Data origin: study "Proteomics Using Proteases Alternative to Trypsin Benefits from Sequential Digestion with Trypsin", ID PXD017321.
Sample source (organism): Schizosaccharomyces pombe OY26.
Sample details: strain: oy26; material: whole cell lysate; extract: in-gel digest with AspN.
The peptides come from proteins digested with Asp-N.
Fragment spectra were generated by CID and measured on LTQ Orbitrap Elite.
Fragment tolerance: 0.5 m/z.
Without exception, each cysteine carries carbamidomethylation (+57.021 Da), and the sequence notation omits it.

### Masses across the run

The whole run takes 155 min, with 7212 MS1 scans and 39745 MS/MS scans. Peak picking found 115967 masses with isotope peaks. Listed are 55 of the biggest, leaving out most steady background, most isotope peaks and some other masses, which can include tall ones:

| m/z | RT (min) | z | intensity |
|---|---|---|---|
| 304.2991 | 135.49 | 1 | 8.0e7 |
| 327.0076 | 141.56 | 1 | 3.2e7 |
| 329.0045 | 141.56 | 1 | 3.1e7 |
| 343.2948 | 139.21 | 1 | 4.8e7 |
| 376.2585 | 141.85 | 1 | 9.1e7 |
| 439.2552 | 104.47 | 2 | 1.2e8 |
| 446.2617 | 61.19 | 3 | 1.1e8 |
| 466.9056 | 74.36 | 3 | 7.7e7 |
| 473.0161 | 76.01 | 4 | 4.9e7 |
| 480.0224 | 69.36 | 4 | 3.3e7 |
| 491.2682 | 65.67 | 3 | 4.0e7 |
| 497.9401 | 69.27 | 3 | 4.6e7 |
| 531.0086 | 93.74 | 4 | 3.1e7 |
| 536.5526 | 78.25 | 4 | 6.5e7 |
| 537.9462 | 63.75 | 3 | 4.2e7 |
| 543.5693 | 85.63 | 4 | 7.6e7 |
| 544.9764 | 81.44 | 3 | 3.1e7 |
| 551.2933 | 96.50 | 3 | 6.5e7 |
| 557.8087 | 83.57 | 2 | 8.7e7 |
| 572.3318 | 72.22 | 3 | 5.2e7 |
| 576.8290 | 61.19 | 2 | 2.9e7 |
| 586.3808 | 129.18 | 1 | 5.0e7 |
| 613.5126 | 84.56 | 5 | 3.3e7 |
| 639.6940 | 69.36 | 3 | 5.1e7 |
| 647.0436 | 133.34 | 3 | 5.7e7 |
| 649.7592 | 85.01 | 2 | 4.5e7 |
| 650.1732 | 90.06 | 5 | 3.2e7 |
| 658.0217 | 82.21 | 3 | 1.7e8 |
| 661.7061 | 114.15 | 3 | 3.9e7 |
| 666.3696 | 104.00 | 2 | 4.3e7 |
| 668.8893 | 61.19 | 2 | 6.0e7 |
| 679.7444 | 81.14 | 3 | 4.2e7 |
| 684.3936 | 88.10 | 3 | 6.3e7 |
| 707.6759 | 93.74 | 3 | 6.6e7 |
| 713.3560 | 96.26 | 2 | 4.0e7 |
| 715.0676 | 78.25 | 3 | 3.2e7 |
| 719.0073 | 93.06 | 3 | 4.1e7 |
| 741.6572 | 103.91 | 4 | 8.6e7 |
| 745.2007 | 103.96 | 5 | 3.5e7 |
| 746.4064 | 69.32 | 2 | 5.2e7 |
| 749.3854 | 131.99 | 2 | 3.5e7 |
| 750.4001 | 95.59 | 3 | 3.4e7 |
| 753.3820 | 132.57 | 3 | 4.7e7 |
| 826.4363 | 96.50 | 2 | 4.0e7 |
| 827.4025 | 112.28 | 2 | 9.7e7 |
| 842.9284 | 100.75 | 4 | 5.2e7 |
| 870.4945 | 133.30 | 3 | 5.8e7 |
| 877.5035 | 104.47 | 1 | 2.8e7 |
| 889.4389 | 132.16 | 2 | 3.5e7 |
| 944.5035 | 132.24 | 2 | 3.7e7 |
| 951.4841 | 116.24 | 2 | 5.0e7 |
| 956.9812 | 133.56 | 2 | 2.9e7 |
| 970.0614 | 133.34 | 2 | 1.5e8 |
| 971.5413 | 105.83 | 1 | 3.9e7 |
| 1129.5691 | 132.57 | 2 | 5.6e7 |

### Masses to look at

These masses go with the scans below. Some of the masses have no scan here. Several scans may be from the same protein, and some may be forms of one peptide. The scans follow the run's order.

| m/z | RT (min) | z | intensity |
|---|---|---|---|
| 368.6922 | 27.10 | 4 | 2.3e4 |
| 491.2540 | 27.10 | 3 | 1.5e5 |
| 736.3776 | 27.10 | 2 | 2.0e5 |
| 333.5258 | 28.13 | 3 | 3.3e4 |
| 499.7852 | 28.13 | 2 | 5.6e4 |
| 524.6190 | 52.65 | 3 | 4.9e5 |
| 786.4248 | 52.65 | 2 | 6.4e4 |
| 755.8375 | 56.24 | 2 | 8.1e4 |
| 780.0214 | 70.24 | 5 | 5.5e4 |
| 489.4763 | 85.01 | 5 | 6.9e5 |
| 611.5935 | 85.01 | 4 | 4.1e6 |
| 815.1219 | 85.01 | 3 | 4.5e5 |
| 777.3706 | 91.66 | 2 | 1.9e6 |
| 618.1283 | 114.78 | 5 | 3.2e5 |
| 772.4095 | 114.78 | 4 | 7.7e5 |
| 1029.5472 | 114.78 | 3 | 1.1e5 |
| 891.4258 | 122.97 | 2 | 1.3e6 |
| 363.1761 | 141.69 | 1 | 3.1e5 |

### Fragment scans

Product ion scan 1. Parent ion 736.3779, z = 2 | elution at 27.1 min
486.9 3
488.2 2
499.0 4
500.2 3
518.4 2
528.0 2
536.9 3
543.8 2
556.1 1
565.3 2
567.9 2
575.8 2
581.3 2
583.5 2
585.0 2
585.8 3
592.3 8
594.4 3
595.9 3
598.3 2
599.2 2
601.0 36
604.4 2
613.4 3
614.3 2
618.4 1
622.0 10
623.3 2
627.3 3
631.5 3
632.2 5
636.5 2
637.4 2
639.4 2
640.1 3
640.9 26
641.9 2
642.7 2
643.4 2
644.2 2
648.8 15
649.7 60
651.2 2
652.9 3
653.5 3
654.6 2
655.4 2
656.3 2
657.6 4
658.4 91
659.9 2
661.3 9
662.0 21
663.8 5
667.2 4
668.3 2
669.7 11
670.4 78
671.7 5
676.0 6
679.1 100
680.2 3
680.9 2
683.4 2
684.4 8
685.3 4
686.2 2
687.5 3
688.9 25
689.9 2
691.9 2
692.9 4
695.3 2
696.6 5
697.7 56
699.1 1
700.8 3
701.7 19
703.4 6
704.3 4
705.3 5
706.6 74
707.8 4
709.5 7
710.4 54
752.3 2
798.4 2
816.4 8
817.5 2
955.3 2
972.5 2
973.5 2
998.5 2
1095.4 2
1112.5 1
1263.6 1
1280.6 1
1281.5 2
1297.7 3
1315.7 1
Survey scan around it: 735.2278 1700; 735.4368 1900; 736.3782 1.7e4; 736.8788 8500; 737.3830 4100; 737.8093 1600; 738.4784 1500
Potential peptides:
#1 DNGGRRISQQGQR (prob. 99%)
Protein: Small ribosomal subunit protein eS19A (rps1901, P58234) (or a close relative)
Explained peaks: 488.2 is y4+ | 622.0 is y11++ | 639.4 is b6-NH3+ | 649.7 is b12++ | 656.3 is b6+ | 679.1 is y12++ | 703.4 is y6+ | 704.3 is y6+ iso1 | 816.4 is y7+ | 817.5 is y7+ iso1 | 972.5 is y8+ | 973.5 is y8+ iso1 | 1297.7 is b12+

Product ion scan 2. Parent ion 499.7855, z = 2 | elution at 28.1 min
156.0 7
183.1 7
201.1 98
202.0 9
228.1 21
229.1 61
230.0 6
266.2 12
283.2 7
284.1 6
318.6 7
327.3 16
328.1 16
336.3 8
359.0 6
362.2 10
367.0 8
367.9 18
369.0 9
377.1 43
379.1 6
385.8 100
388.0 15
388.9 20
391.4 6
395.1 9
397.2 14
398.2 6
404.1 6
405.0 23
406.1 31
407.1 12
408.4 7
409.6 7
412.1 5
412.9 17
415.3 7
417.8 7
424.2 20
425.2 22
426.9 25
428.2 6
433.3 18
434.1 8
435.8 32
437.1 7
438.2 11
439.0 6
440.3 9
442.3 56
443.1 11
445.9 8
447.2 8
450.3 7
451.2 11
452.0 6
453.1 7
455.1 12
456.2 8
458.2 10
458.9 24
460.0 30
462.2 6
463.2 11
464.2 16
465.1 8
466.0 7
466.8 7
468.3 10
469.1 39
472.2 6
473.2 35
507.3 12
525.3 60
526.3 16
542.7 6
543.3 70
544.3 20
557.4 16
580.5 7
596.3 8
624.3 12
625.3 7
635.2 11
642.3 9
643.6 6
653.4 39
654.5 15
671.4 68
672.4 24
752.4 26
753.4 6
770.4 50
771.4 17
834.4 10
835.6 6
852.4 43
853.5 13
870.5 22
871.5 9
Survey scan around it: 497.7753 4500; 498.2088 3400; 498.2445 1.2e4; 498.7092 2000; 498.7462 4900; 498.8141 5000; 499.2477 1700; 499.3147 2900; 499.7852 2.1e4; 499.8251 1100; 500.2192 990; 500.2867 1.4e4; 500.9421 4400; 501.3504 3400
Potential peptides:
#1 DIVKTGTHK (prob. 99%)
Protein: Small ribosomal subunit protein eS19A (rps1901, P58234) (or a close relative)
Explained peaks: 201.1 is a2+ | 229.1 is b2+ | 266.2 is y2-H2O+ | 284.1 is y2+ | 328.1 is b3+ | 336.3 is y6++ | 385.8 is y7++ | 424.2 is y4-H2O+ | 425.2 is y4-NH3+ | 438.2 is b4-H2O+ | 442.3 is y4+ | 443.1 is y4+ iso1 | 543.3 is y5+ | 544.3 is y5+ iso1 | 557.4 is b5+ | 596.3 is b6-H2O+ | 671.4 is y6+ | 672.4 is y6+ iso1 | 752.4 is y7-H2O+ | 770.4 is y7+ | 771.4 is y7+ iso1 | 834.4 is b8-H2O+ | 852.4 is b8+ | 853.5 is b8+ iso1

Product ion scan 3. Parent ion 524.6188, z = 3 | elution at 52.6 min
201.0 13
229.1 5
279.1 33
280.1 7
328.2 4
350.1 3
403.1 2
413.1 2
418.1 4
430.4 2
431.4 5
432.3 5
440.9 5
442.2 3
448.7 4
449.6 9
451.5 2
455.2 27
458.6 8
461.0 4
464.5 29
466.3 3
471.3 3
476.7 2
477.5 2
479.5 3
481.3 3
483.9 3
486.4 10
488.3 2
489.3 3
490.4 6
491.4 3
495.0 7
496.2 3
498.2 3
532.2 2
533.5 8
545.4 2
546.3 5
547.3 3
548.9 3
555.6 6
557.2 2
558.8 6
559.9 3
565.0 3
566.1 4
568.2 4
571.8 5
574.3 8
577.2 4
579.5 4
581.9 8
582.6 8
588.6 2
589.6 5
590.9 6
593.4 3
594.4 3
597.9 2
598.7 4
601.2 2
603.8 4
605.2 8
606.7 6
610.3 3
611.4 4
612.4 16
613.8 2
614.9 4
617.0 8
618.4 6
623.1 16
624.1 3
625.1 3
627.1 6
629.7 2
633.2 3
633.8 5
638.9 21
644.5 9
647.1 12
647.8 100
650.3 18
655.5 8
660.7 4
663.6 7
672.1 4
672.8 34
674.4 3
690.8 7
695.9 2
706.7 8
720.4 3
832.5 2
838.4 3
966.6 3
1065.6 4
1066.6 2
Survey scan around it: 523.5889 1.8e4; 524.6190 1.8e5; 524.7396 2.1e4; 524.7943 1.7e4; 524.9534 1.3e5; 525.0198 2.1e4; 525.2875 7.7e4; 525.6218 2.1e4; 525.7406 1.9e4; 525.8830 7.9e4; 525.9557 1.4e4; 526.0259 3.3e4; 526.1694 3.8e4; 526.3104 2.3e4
Relative to scan 2, the neutral mass is about 573.28 Da heavier. Shared peaks include that scan's b2+, b3+ and b5+. Moved by the same mass, divided by the ion's charge: scan 2's y6++ to 623.1 (y11++ here), y7++ to 672.8 (y12++ here).
Potential peptides:
#1 DIVKTGTHKELAPY (prob. 99%)
Protein: Small ribosomal subunit protein eS19A (rps1901, P58234) (or a close relative)
Explained peaks: 201.0 is a2+ | 229.1 is b2+ | 279.1 is y2+ | 328.2 is b3+ | 464.5 is b13+++ | 486.4 is y13+++ | 557.2 is b5+ | 574.3 is y5-H2O+ | 623.1 is y11++ | 647.8 is b12++ | 672.8 is y12++

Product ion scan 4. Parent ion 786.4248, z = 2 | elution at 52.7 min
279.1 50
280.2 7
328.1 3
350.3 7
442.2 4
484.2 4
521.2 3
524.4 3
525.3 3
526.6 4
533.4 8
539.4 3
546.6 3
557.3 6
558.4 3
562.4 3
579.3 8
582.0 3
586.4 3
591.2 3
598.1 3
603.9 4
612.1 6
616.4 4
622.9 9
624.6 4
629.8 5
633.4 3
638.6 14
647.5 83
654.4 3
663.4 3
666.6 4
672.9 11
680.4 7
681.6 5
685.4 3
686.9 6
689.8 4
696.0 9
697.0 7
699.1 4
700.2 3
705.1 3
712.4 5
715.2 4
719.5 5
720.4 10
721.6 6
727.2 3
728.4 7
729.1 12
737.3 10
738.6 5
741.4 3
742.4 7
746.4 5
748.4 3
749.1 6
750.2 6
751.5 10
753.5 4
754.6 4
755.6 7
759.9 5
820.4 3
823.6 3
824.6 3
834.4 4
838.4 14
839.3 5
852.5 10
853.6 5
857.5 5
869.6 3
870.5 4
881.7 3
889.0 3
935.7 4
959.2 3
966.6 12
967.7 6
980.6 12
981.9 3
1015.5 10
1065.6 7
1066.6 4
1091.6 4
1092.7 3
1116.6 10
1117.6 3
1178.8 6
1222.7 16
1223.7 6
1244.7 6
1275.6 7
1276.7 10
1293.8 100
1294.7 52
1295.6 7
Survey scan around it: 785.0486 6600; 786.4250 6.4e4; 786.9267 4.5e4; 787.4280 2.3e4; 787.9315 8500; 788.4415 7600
The same neutral mass as scan 3, at another charge and at about the same time. The peaks in common include scan 3's b3+, b5+, b12++, y2+ and y11++.
Potential peptides:
#1 DIVKTGTHKELAPY (prob. 99%)
Protein: Small ribosomal subunit protein eS19A (rps1901, P58234) (or a close relative)
Explained peaks: 279.1 is y2+ | 328.1 is b3+ | 350.3 is y3+ | 539.4 is b5-H2O+ | 557.3 is b5+ | 586.4 is a6+ | 622.9 is y11++ | 647.5 is b12++ | 696.0 is b13++ | 720.4 is y6+ | 729.1 is y13++ | 834.4 is b8-H2O+ | 852.5 is b8+ | 853.6 is b8+ iso1 | 857.5 is y7+ | 980.6 is b9+ | 1015.5 is y9+ | 1091.6 is b10-H2O+ | 1092.7 is b10-H2O+ iso1 | 1116.6 is y10+ | 1117.6 is y10+ iso1 | 1222.7 is b11+ | 1223.7 is b11+ iso1 | 1244.7 is y11+ | 1275.6 is b12-H2O+ | 1276.7 is b12-NH3+ | 1293.8 is b12+ | 1294.7 is b12+ iso1

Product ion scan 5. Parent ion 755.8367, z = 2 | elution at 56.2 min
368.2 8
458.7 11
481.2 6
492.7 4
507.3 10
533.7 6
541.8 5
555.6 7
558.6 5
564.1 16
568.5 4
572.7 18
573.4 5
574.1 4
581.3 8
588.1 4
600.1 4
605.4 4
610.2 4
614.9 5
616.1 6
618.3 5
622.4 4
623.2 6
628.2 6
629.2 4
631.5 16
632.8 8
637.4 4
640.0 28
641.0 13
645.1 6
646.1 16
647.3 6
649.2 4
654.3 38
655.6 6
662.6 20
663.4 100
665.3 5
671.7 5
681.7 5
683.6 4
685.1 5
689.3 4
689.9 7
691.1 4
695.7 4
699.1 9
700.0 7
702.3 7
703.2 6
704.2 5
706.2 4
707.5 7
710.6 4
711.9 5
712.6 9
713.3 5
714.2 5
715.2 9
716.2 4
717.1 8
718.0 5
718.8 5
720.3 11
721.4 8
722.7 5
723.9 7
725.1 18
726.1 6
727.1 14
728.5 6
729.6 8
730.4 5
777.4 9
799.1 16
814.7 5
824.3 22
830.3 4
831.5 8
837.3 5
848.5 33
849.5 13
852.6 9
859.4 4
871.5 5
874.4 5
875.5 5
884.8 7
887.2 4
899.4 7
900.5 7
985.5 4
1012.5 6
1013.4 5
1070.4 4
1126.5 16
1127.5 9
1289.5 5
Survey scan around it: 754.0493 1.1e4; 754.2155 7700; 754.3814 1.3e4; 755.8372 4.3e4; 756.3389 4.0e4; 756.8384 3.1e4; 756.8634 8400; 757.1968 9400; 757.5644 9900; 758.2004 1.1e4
Potential peptides: no peptide assigned

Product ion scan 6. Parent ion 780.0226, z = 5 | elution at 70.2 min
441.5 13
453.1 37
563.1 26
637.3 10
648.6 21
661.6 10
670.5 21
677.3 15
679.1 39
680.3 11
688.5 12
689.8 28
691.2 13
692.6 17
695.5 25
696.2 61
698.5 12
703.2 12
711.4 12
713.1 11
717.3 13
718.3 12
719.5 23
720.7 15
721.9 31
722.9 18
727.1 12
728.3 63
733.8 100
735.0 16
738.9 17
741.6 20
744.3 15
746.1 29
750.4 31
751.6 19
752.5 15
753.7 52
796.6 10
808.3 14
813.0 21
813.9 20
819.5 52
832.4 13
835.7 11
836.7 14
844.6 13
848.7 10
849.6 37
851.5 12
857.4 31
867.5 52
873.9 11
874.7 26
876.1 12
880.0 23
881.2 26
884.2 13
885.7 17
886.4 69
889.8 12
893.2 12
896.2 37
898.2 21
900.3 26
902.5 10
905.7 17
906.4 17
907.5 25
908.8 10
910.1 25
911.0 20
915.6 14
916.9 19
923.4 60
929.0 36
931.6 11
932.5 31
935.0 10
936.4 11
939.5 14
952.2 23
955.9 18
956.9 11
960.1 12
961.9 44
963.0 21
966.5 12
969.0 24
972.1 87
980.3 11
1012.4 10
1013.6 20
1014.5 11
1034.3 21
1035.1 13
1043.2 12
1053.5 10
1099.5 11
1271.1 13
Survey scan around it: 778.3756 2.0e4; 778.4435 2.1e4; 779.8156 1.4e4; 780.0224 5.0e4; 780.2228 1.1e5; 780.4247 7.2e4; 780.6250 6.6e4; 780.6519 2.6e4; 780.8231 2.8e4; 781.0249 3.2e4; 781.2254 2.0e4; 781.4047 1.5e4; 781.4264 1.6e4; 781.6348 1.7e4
Potential peptides:
#1 DGSGSVQRKVVQSLEKIGVLEKSDNGGRRISQQGQR (prob. 90%)
Protein: Small ribosomal subunit protein eS19A (rps1901, P58234) (or a close relative)
Explained peaks: 679.1 is y12++ | 703.2 is y6+ | 733.8 is y20+++ | 819.5 is y22+++ | 915.6 is b9+ | 935.0 is b18++ | 961.9 is y26+++ | 1043.2 is y19++

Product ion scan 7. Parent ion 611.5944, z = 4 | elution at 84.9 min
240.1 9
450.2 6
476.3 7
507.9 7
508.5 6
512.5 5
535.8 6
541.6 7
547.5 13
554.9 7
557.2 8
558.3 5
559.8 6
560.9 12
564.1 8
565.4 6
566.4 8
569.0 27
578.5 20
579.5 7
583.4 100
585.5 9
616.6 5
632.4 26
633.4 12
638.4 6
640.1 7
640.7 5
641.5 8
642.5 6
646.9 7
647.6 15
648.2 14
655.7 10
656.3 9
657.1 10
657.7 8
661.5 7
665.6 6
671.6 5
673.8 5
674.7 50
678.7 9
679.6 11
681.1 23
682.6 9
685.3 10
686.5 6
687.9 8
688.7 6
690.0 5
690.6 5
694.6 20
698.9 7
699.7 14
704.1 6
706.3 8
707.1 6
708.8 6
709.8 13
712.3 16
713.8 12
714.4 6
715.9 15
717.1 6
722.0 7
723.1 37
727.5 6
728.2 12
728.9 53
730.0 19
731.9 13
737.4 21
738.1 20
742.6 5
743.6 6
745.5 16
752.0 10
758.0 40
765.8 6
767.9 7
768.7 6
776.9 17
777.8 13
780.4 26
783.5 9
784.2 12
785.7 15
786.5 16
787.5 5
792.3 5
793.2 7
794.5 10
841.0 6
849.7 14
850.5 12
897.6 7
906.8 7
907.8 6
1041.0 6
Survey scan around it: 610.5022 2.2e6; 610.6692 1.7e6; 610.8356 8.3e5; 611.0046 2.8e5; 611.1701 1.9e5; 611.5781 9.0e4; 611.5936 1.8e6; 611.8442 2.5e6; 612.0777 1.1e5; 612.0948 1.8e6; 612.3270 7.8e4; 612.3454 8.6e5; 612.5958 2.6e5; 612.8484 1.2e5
Potential peptides:
#1 DGSGSVQRKVVQSLEKIGVLEKS (prob. 99%)
Protein: Small ribosomal subunit protein eS19A (rps1901, P58234) (or a close relative)
Explained peaks: 476.3 is y4+ | 632.4 is y6+ | 633.4 is y6+ iso1 | 694.6 is b20+++ | 715.9 is y13++ | 728.9 is y20+++ | 745.5 is y7+ | 758.0 is y21+++ | 776.9 is b15-H2O++ or y22+++

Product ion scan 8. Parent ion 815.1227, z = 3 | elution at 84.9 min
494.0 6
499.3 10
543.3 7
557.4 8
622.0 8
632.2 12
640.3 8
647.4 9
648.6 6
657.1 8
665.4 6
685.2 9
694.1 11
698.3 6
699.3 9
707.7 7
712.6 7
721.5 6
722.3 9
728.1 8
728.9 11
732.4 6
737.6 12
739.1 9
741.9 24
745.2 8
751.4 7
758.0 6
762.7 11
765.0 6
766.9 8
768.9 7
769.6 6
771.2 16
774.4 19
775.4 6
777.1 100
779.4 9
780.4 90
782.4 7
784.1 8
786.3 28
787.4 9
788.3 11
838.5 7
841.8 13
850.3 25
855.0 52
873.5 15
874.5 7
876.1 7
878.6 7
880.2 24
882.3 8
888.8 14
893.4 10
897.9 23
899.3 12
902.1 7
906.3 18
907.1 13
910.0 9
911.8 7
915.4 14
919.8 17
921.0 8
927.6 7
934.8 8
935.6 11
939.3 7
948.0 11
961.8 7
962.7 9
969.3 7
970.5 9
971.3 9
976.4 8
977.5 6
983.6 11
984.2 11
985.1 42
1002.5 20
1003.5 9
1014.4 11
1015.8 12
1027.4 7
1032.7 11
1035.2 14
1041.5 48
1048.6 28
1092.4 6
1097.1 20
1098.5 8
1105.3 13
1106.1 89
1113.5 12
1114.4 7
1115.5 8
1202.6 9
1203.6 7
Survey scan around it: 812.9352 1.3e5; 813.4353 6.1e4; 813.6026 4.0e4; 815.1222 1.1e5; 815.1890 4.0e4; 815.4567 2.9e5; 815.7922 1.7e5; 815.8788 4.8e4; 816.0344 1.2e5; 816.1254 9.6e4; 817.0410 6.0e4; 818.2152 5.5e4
Potential peptides:
#1 DGSGSVQRKVVQSLEKIGVLEKS (prob. 99%)
Protein: Small ribosomal subunit protein eS19A (rps1901, P58234) (or a close relative)
Explained peaks: 557.4 is b11++ or y5-H2O+ | 632.2 is y6+ | 721.5 is b14++ | 745.2 is y7+ | 765.0 is y14++ | 777.1 is y22+++ or b15-H2O++ | 780.4 is b22+++ | 873.5 is y8+ | 874.5 is y8+ iso1 | 915.4 is b9+ | 1002.5 is y9+ | 1003.5 is y9+ iso1 | 1014.4 is b10+ | 1041.5 is b20++ | 1113.5 is b11+ | 1114.4 is b11+ iso1 | 1115.5 is y10+ | 1202.6 is y11+ | 1203.6 is y11+ iso1

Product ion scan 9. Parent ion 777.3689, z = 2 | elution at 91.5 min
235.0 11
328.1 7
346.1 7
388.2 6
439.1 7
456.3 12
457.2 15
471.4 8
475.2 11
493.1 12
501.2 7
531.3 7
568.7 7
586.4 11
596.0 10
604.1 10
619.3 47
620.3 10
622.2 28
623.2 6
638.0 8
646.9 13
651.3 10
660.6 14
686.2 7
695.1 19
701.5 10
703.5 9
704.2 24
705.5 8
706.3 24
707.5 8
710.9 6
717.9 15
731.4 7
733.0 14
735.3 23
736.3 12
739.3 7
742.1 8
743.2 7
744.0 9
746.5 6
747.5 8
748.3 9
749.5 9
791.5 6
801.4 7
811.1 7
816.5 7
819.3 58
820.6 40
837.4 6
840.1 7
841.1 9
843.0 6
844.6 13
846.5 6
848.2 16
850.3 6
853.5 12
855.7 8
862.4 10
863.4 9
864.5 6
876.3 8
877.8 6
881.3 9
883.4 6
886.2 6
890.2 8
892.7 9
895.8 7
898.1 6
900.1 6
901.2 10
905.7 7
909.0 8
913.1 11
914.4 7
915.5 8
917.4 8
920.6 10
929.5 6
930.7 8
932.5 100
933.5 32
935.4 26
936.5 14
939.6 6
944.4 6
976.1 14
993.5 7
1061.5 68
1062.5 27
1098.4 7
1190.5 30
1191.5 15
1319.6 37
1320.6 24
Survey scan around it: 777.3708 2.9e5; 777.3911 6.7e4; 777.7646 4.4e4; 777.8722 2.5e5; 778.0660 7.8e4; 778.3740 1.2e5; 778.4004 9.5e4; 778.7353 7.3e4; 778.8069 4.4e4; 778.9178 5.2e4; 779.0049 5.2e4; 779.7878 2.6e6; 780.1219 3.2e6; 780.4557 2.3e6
Potential peptides:
#1 DRIAYSLLEEESE (prob. 99%)
Protein: Small ribosomal subunit protein eS19A (rps1901, P58234)
Explained peaks: 235.0 is y2+ | 346.1 is y3-H2O+ | 439.1 is b4-NH3+ | 456.3 is b4+ | 475.2 is y4-H2O+ | 493.1 is y4+ | 619.3 is b5+ | 620.3 is b5+ iso1 | 622.2 is y5+ | 623.2 is y5+ iso1 | 706.3 is b6+ | 707.5 is b6+ iso1 | 735.3 is y6+ | 736.3 is y6+ iso1 | 801.4 is b7-H2O+ | 819.3 is b7+ | 848.2 is y7+ | 914.4 is b8-H2O+ | 915.5 is b8-NH3+ | 917.4 is y8-H2O+ | 932.5 is b8+ | 933.5 is b8+ iso1 | 935.4 is y8+ | 936.5 is y8+ iso1 | 1061.5 is b9+ | 1062.5 is b9+ iso1 | 1098.4 is y9+ | 1190.5 is b10+ | 1191.5 is b10+ iso1 | 1319.6 is b11+ | 1320.6 is b11+ iso1

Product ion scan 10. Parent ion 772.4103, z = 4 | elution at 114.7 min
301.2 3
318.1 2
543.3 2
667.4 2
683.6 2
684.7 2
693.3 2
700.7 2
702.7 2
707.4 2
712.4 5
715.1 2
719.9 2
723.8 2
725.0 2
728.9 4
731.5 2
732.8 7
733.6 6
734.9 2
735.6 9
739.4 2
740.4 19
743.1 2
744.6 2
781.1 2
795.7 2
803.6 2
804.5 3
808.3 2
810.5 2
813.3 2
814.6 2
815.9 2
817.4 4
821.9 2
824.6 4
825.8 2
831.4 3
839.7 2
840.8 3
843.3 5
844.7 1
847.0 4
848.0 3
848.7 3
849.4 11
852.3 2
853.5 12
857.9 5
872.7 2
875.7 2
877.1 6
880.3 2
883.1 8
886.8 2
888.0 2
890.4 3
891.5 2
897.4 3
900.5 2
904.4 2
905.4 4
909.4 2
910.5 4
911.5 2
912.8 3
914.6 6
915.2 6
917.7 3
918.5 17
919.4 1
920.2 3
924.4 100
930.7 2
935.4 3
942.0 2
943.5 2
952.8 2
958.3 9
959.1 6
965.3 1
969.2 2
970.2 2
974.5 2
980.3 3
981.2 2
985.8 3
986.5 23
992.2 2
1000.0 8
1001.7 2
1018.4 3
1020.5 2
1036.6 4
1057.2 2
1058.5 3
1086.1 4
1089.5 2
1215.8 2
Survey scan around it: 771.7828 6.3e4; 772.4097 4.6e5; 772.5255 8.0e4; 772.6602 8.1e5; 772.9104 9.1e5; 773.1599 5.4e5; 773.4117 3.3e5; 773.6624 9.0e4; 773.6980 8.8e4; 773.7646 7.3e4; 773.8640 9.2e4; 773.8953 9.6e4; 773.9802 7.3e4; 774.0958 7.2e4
Potential peptides:
#1 DVDAQKFITAYAAFLKRSGKMTTPQWI (prob. 99%)
Protein: Small ribosomal subunit protein eS19A (rps1901, P58234)
Explained peaks: 318.1 is y2+ | 804.5 is b7+ | 847.0 is y14++ | 853.5 is y22+++ | 958.3 is y25+++ | 986.5 is y8-H2O+ | 1000.0 is y17++ | 1018.4 is b9+ | 1215.8 is y21++

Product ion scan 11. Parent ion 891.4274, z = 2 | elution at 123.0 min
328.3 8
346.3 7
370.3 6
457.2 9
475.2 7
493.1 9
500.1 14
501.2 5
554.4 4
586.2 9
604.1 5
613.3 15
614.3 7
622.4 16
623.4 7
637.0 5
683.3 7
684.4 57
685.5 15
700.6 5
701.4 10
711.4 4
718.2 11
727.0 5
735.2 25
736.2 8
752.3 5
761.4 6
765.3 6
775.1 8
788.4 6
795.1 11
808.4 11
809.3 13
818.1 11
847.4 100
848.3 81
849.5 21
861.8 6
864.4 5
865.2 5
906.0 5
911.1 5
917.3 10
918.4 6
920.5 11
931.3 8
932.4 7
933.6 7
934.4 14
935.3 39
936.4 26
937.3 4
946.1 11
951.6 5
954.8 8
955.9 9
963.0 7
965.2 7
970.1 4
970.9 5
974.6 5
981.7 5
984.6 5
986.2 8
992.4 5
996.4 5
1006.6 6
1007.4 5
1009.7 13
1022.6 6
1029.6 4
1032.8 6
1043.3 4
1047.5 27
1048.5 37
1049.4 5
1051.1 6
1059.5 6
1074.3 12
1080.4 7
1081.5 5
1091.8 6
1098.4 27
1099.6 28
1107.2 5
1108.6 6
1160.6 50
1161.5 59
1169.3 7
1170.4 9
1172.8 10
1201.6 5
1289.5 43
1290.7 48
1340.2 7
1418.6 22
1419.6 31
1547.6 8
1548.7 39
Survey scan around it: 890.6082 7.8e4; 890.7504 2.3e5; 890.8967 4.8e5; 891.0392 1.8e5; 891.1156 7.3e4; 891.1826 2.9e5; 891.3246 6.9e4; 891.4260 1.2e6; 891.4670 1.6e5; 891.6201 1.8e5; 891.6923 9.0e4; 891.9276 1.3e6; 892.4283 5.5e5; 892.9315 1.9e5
Relative to scan 9, this peptide measures about 228.12 Da heavier. The peaks in common include that scan's y4+, y6+, y7+, y8+ and y9+. Moved by the same mass: scan 9's b4+ to 684.4 (b6+ here), b5+ to 847.4 (b7+ here), b6+ to 934.4 (b8+ here), b7+ to 1047.5 (b9+ here), b8+ to 1160.6 (b10+ here).
Potential peptides:
#1 DLDRIAYSLLEEESE (prob. 99%)
Protein: Small ribosomal subunit protein eS19A (rps1901, P58234)
Explained peaks: 493.1 is y4+ | 500.1 is b4+ | 501.2 is b4+ iso1 | 604.1 is y5-H2O+ | 613.3 is b5+ | 614.3 is b5+ iso1 | 684.4 is b6+ | 685.5 is b6+ iso1 | 718.2 is y6-NH3+ | 735.2 is y6+ | 736.2 is y6+ iso1 | 847.4 is b7+ | 848.3 is y7+ | 849.5 is y7+ iso1 | 917.3 is b8-NH3+ or y8-H2O+ | 934.4 is b8+ | 935.3 is y8+ | 936.4 is y8+ iso1 | 1047.5 is b9+ | 1080.4 is y9-H2O+ | 1081.5 is y9-H2O+ iso1 | 1098.4 is y9+ | 1160.6 is b10+ | 1289.5 is b11+ | 1418.6 is b12+ | 1547.6 is b13+

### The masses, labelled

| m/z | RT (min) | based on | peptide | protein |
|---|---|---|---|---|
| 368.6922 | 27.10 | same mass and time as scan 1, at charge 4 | DNGGRRISQQGQR | rps1901 (or a close relative) |
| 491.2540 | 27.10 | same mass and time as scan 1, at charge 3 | DNGGRRISQQGQR | rps1901 (or a close relative) |
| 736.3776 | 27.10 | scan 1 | DNGGRRISQQGQR | rps1901 (or a close relative) |
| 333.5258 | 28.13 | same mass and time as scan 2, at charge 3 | DIVKTGTHK | rps1901 (or a close relative) |
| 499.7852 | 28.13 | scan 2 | DIVKTGTHK | rps1901 (or a close relative) |
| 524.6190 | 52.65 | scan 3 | DIVKTGTHKELAPY | rps1901 (or a close relative) |
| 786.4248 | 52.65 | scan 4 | DIVKTGTHKELAPY | rps1901 (or a close relative) |
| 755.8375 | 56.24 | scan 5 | unlabelled | - |
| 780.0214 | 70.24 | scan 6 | DGSGSVQRKVVQSLEKIGVLEKSDNGGRRISQQGQR | rps1901 (or a close relative) |
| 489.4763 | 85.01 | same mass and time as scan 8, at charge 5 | DGSGSVQRKVVQSLEKIGVLEKS | rps1901 (or a close relative) |
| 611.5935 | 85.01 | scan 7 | DGSGSVQRKVVQSLEKIGVLEKS | rps1901 (or a close relative) |
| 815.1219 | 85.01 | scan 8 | DGSGSVQRKVVQSLEKIGVLEKS | rps1901 (or a close relative) |
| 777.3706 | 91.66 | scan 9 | DRIAYSLLEEESE | rps1901 |
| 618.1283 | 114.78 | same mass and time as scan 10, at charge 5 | DVDAQKFITAYAAFLKRSGKMTTPQWI | rps1901 |
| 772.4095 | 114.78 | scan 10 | DVDAQKFITAYAAFLKRSGKMTTPQWI | rps1901 |
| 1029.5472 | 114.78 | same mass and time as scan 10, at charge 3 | DVDAQKFITAYAAFLKRSGKMTTPQWI | rps1901 |
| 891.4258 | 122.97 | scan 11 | DLDRIAYSLLEEESE | rps1901 |
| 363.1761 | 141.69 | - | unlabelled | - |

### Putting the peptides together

- Scans 1, 2, 3, 4, 6, 7, 8, 9, 10 and 11: 8 peptides of Small ribosomal subunit protein eS19A (rps1901, P58234). These scans cover residues 8-48 and 94-144 of its 144 residues. 5 of the peptides could also come from a close relative.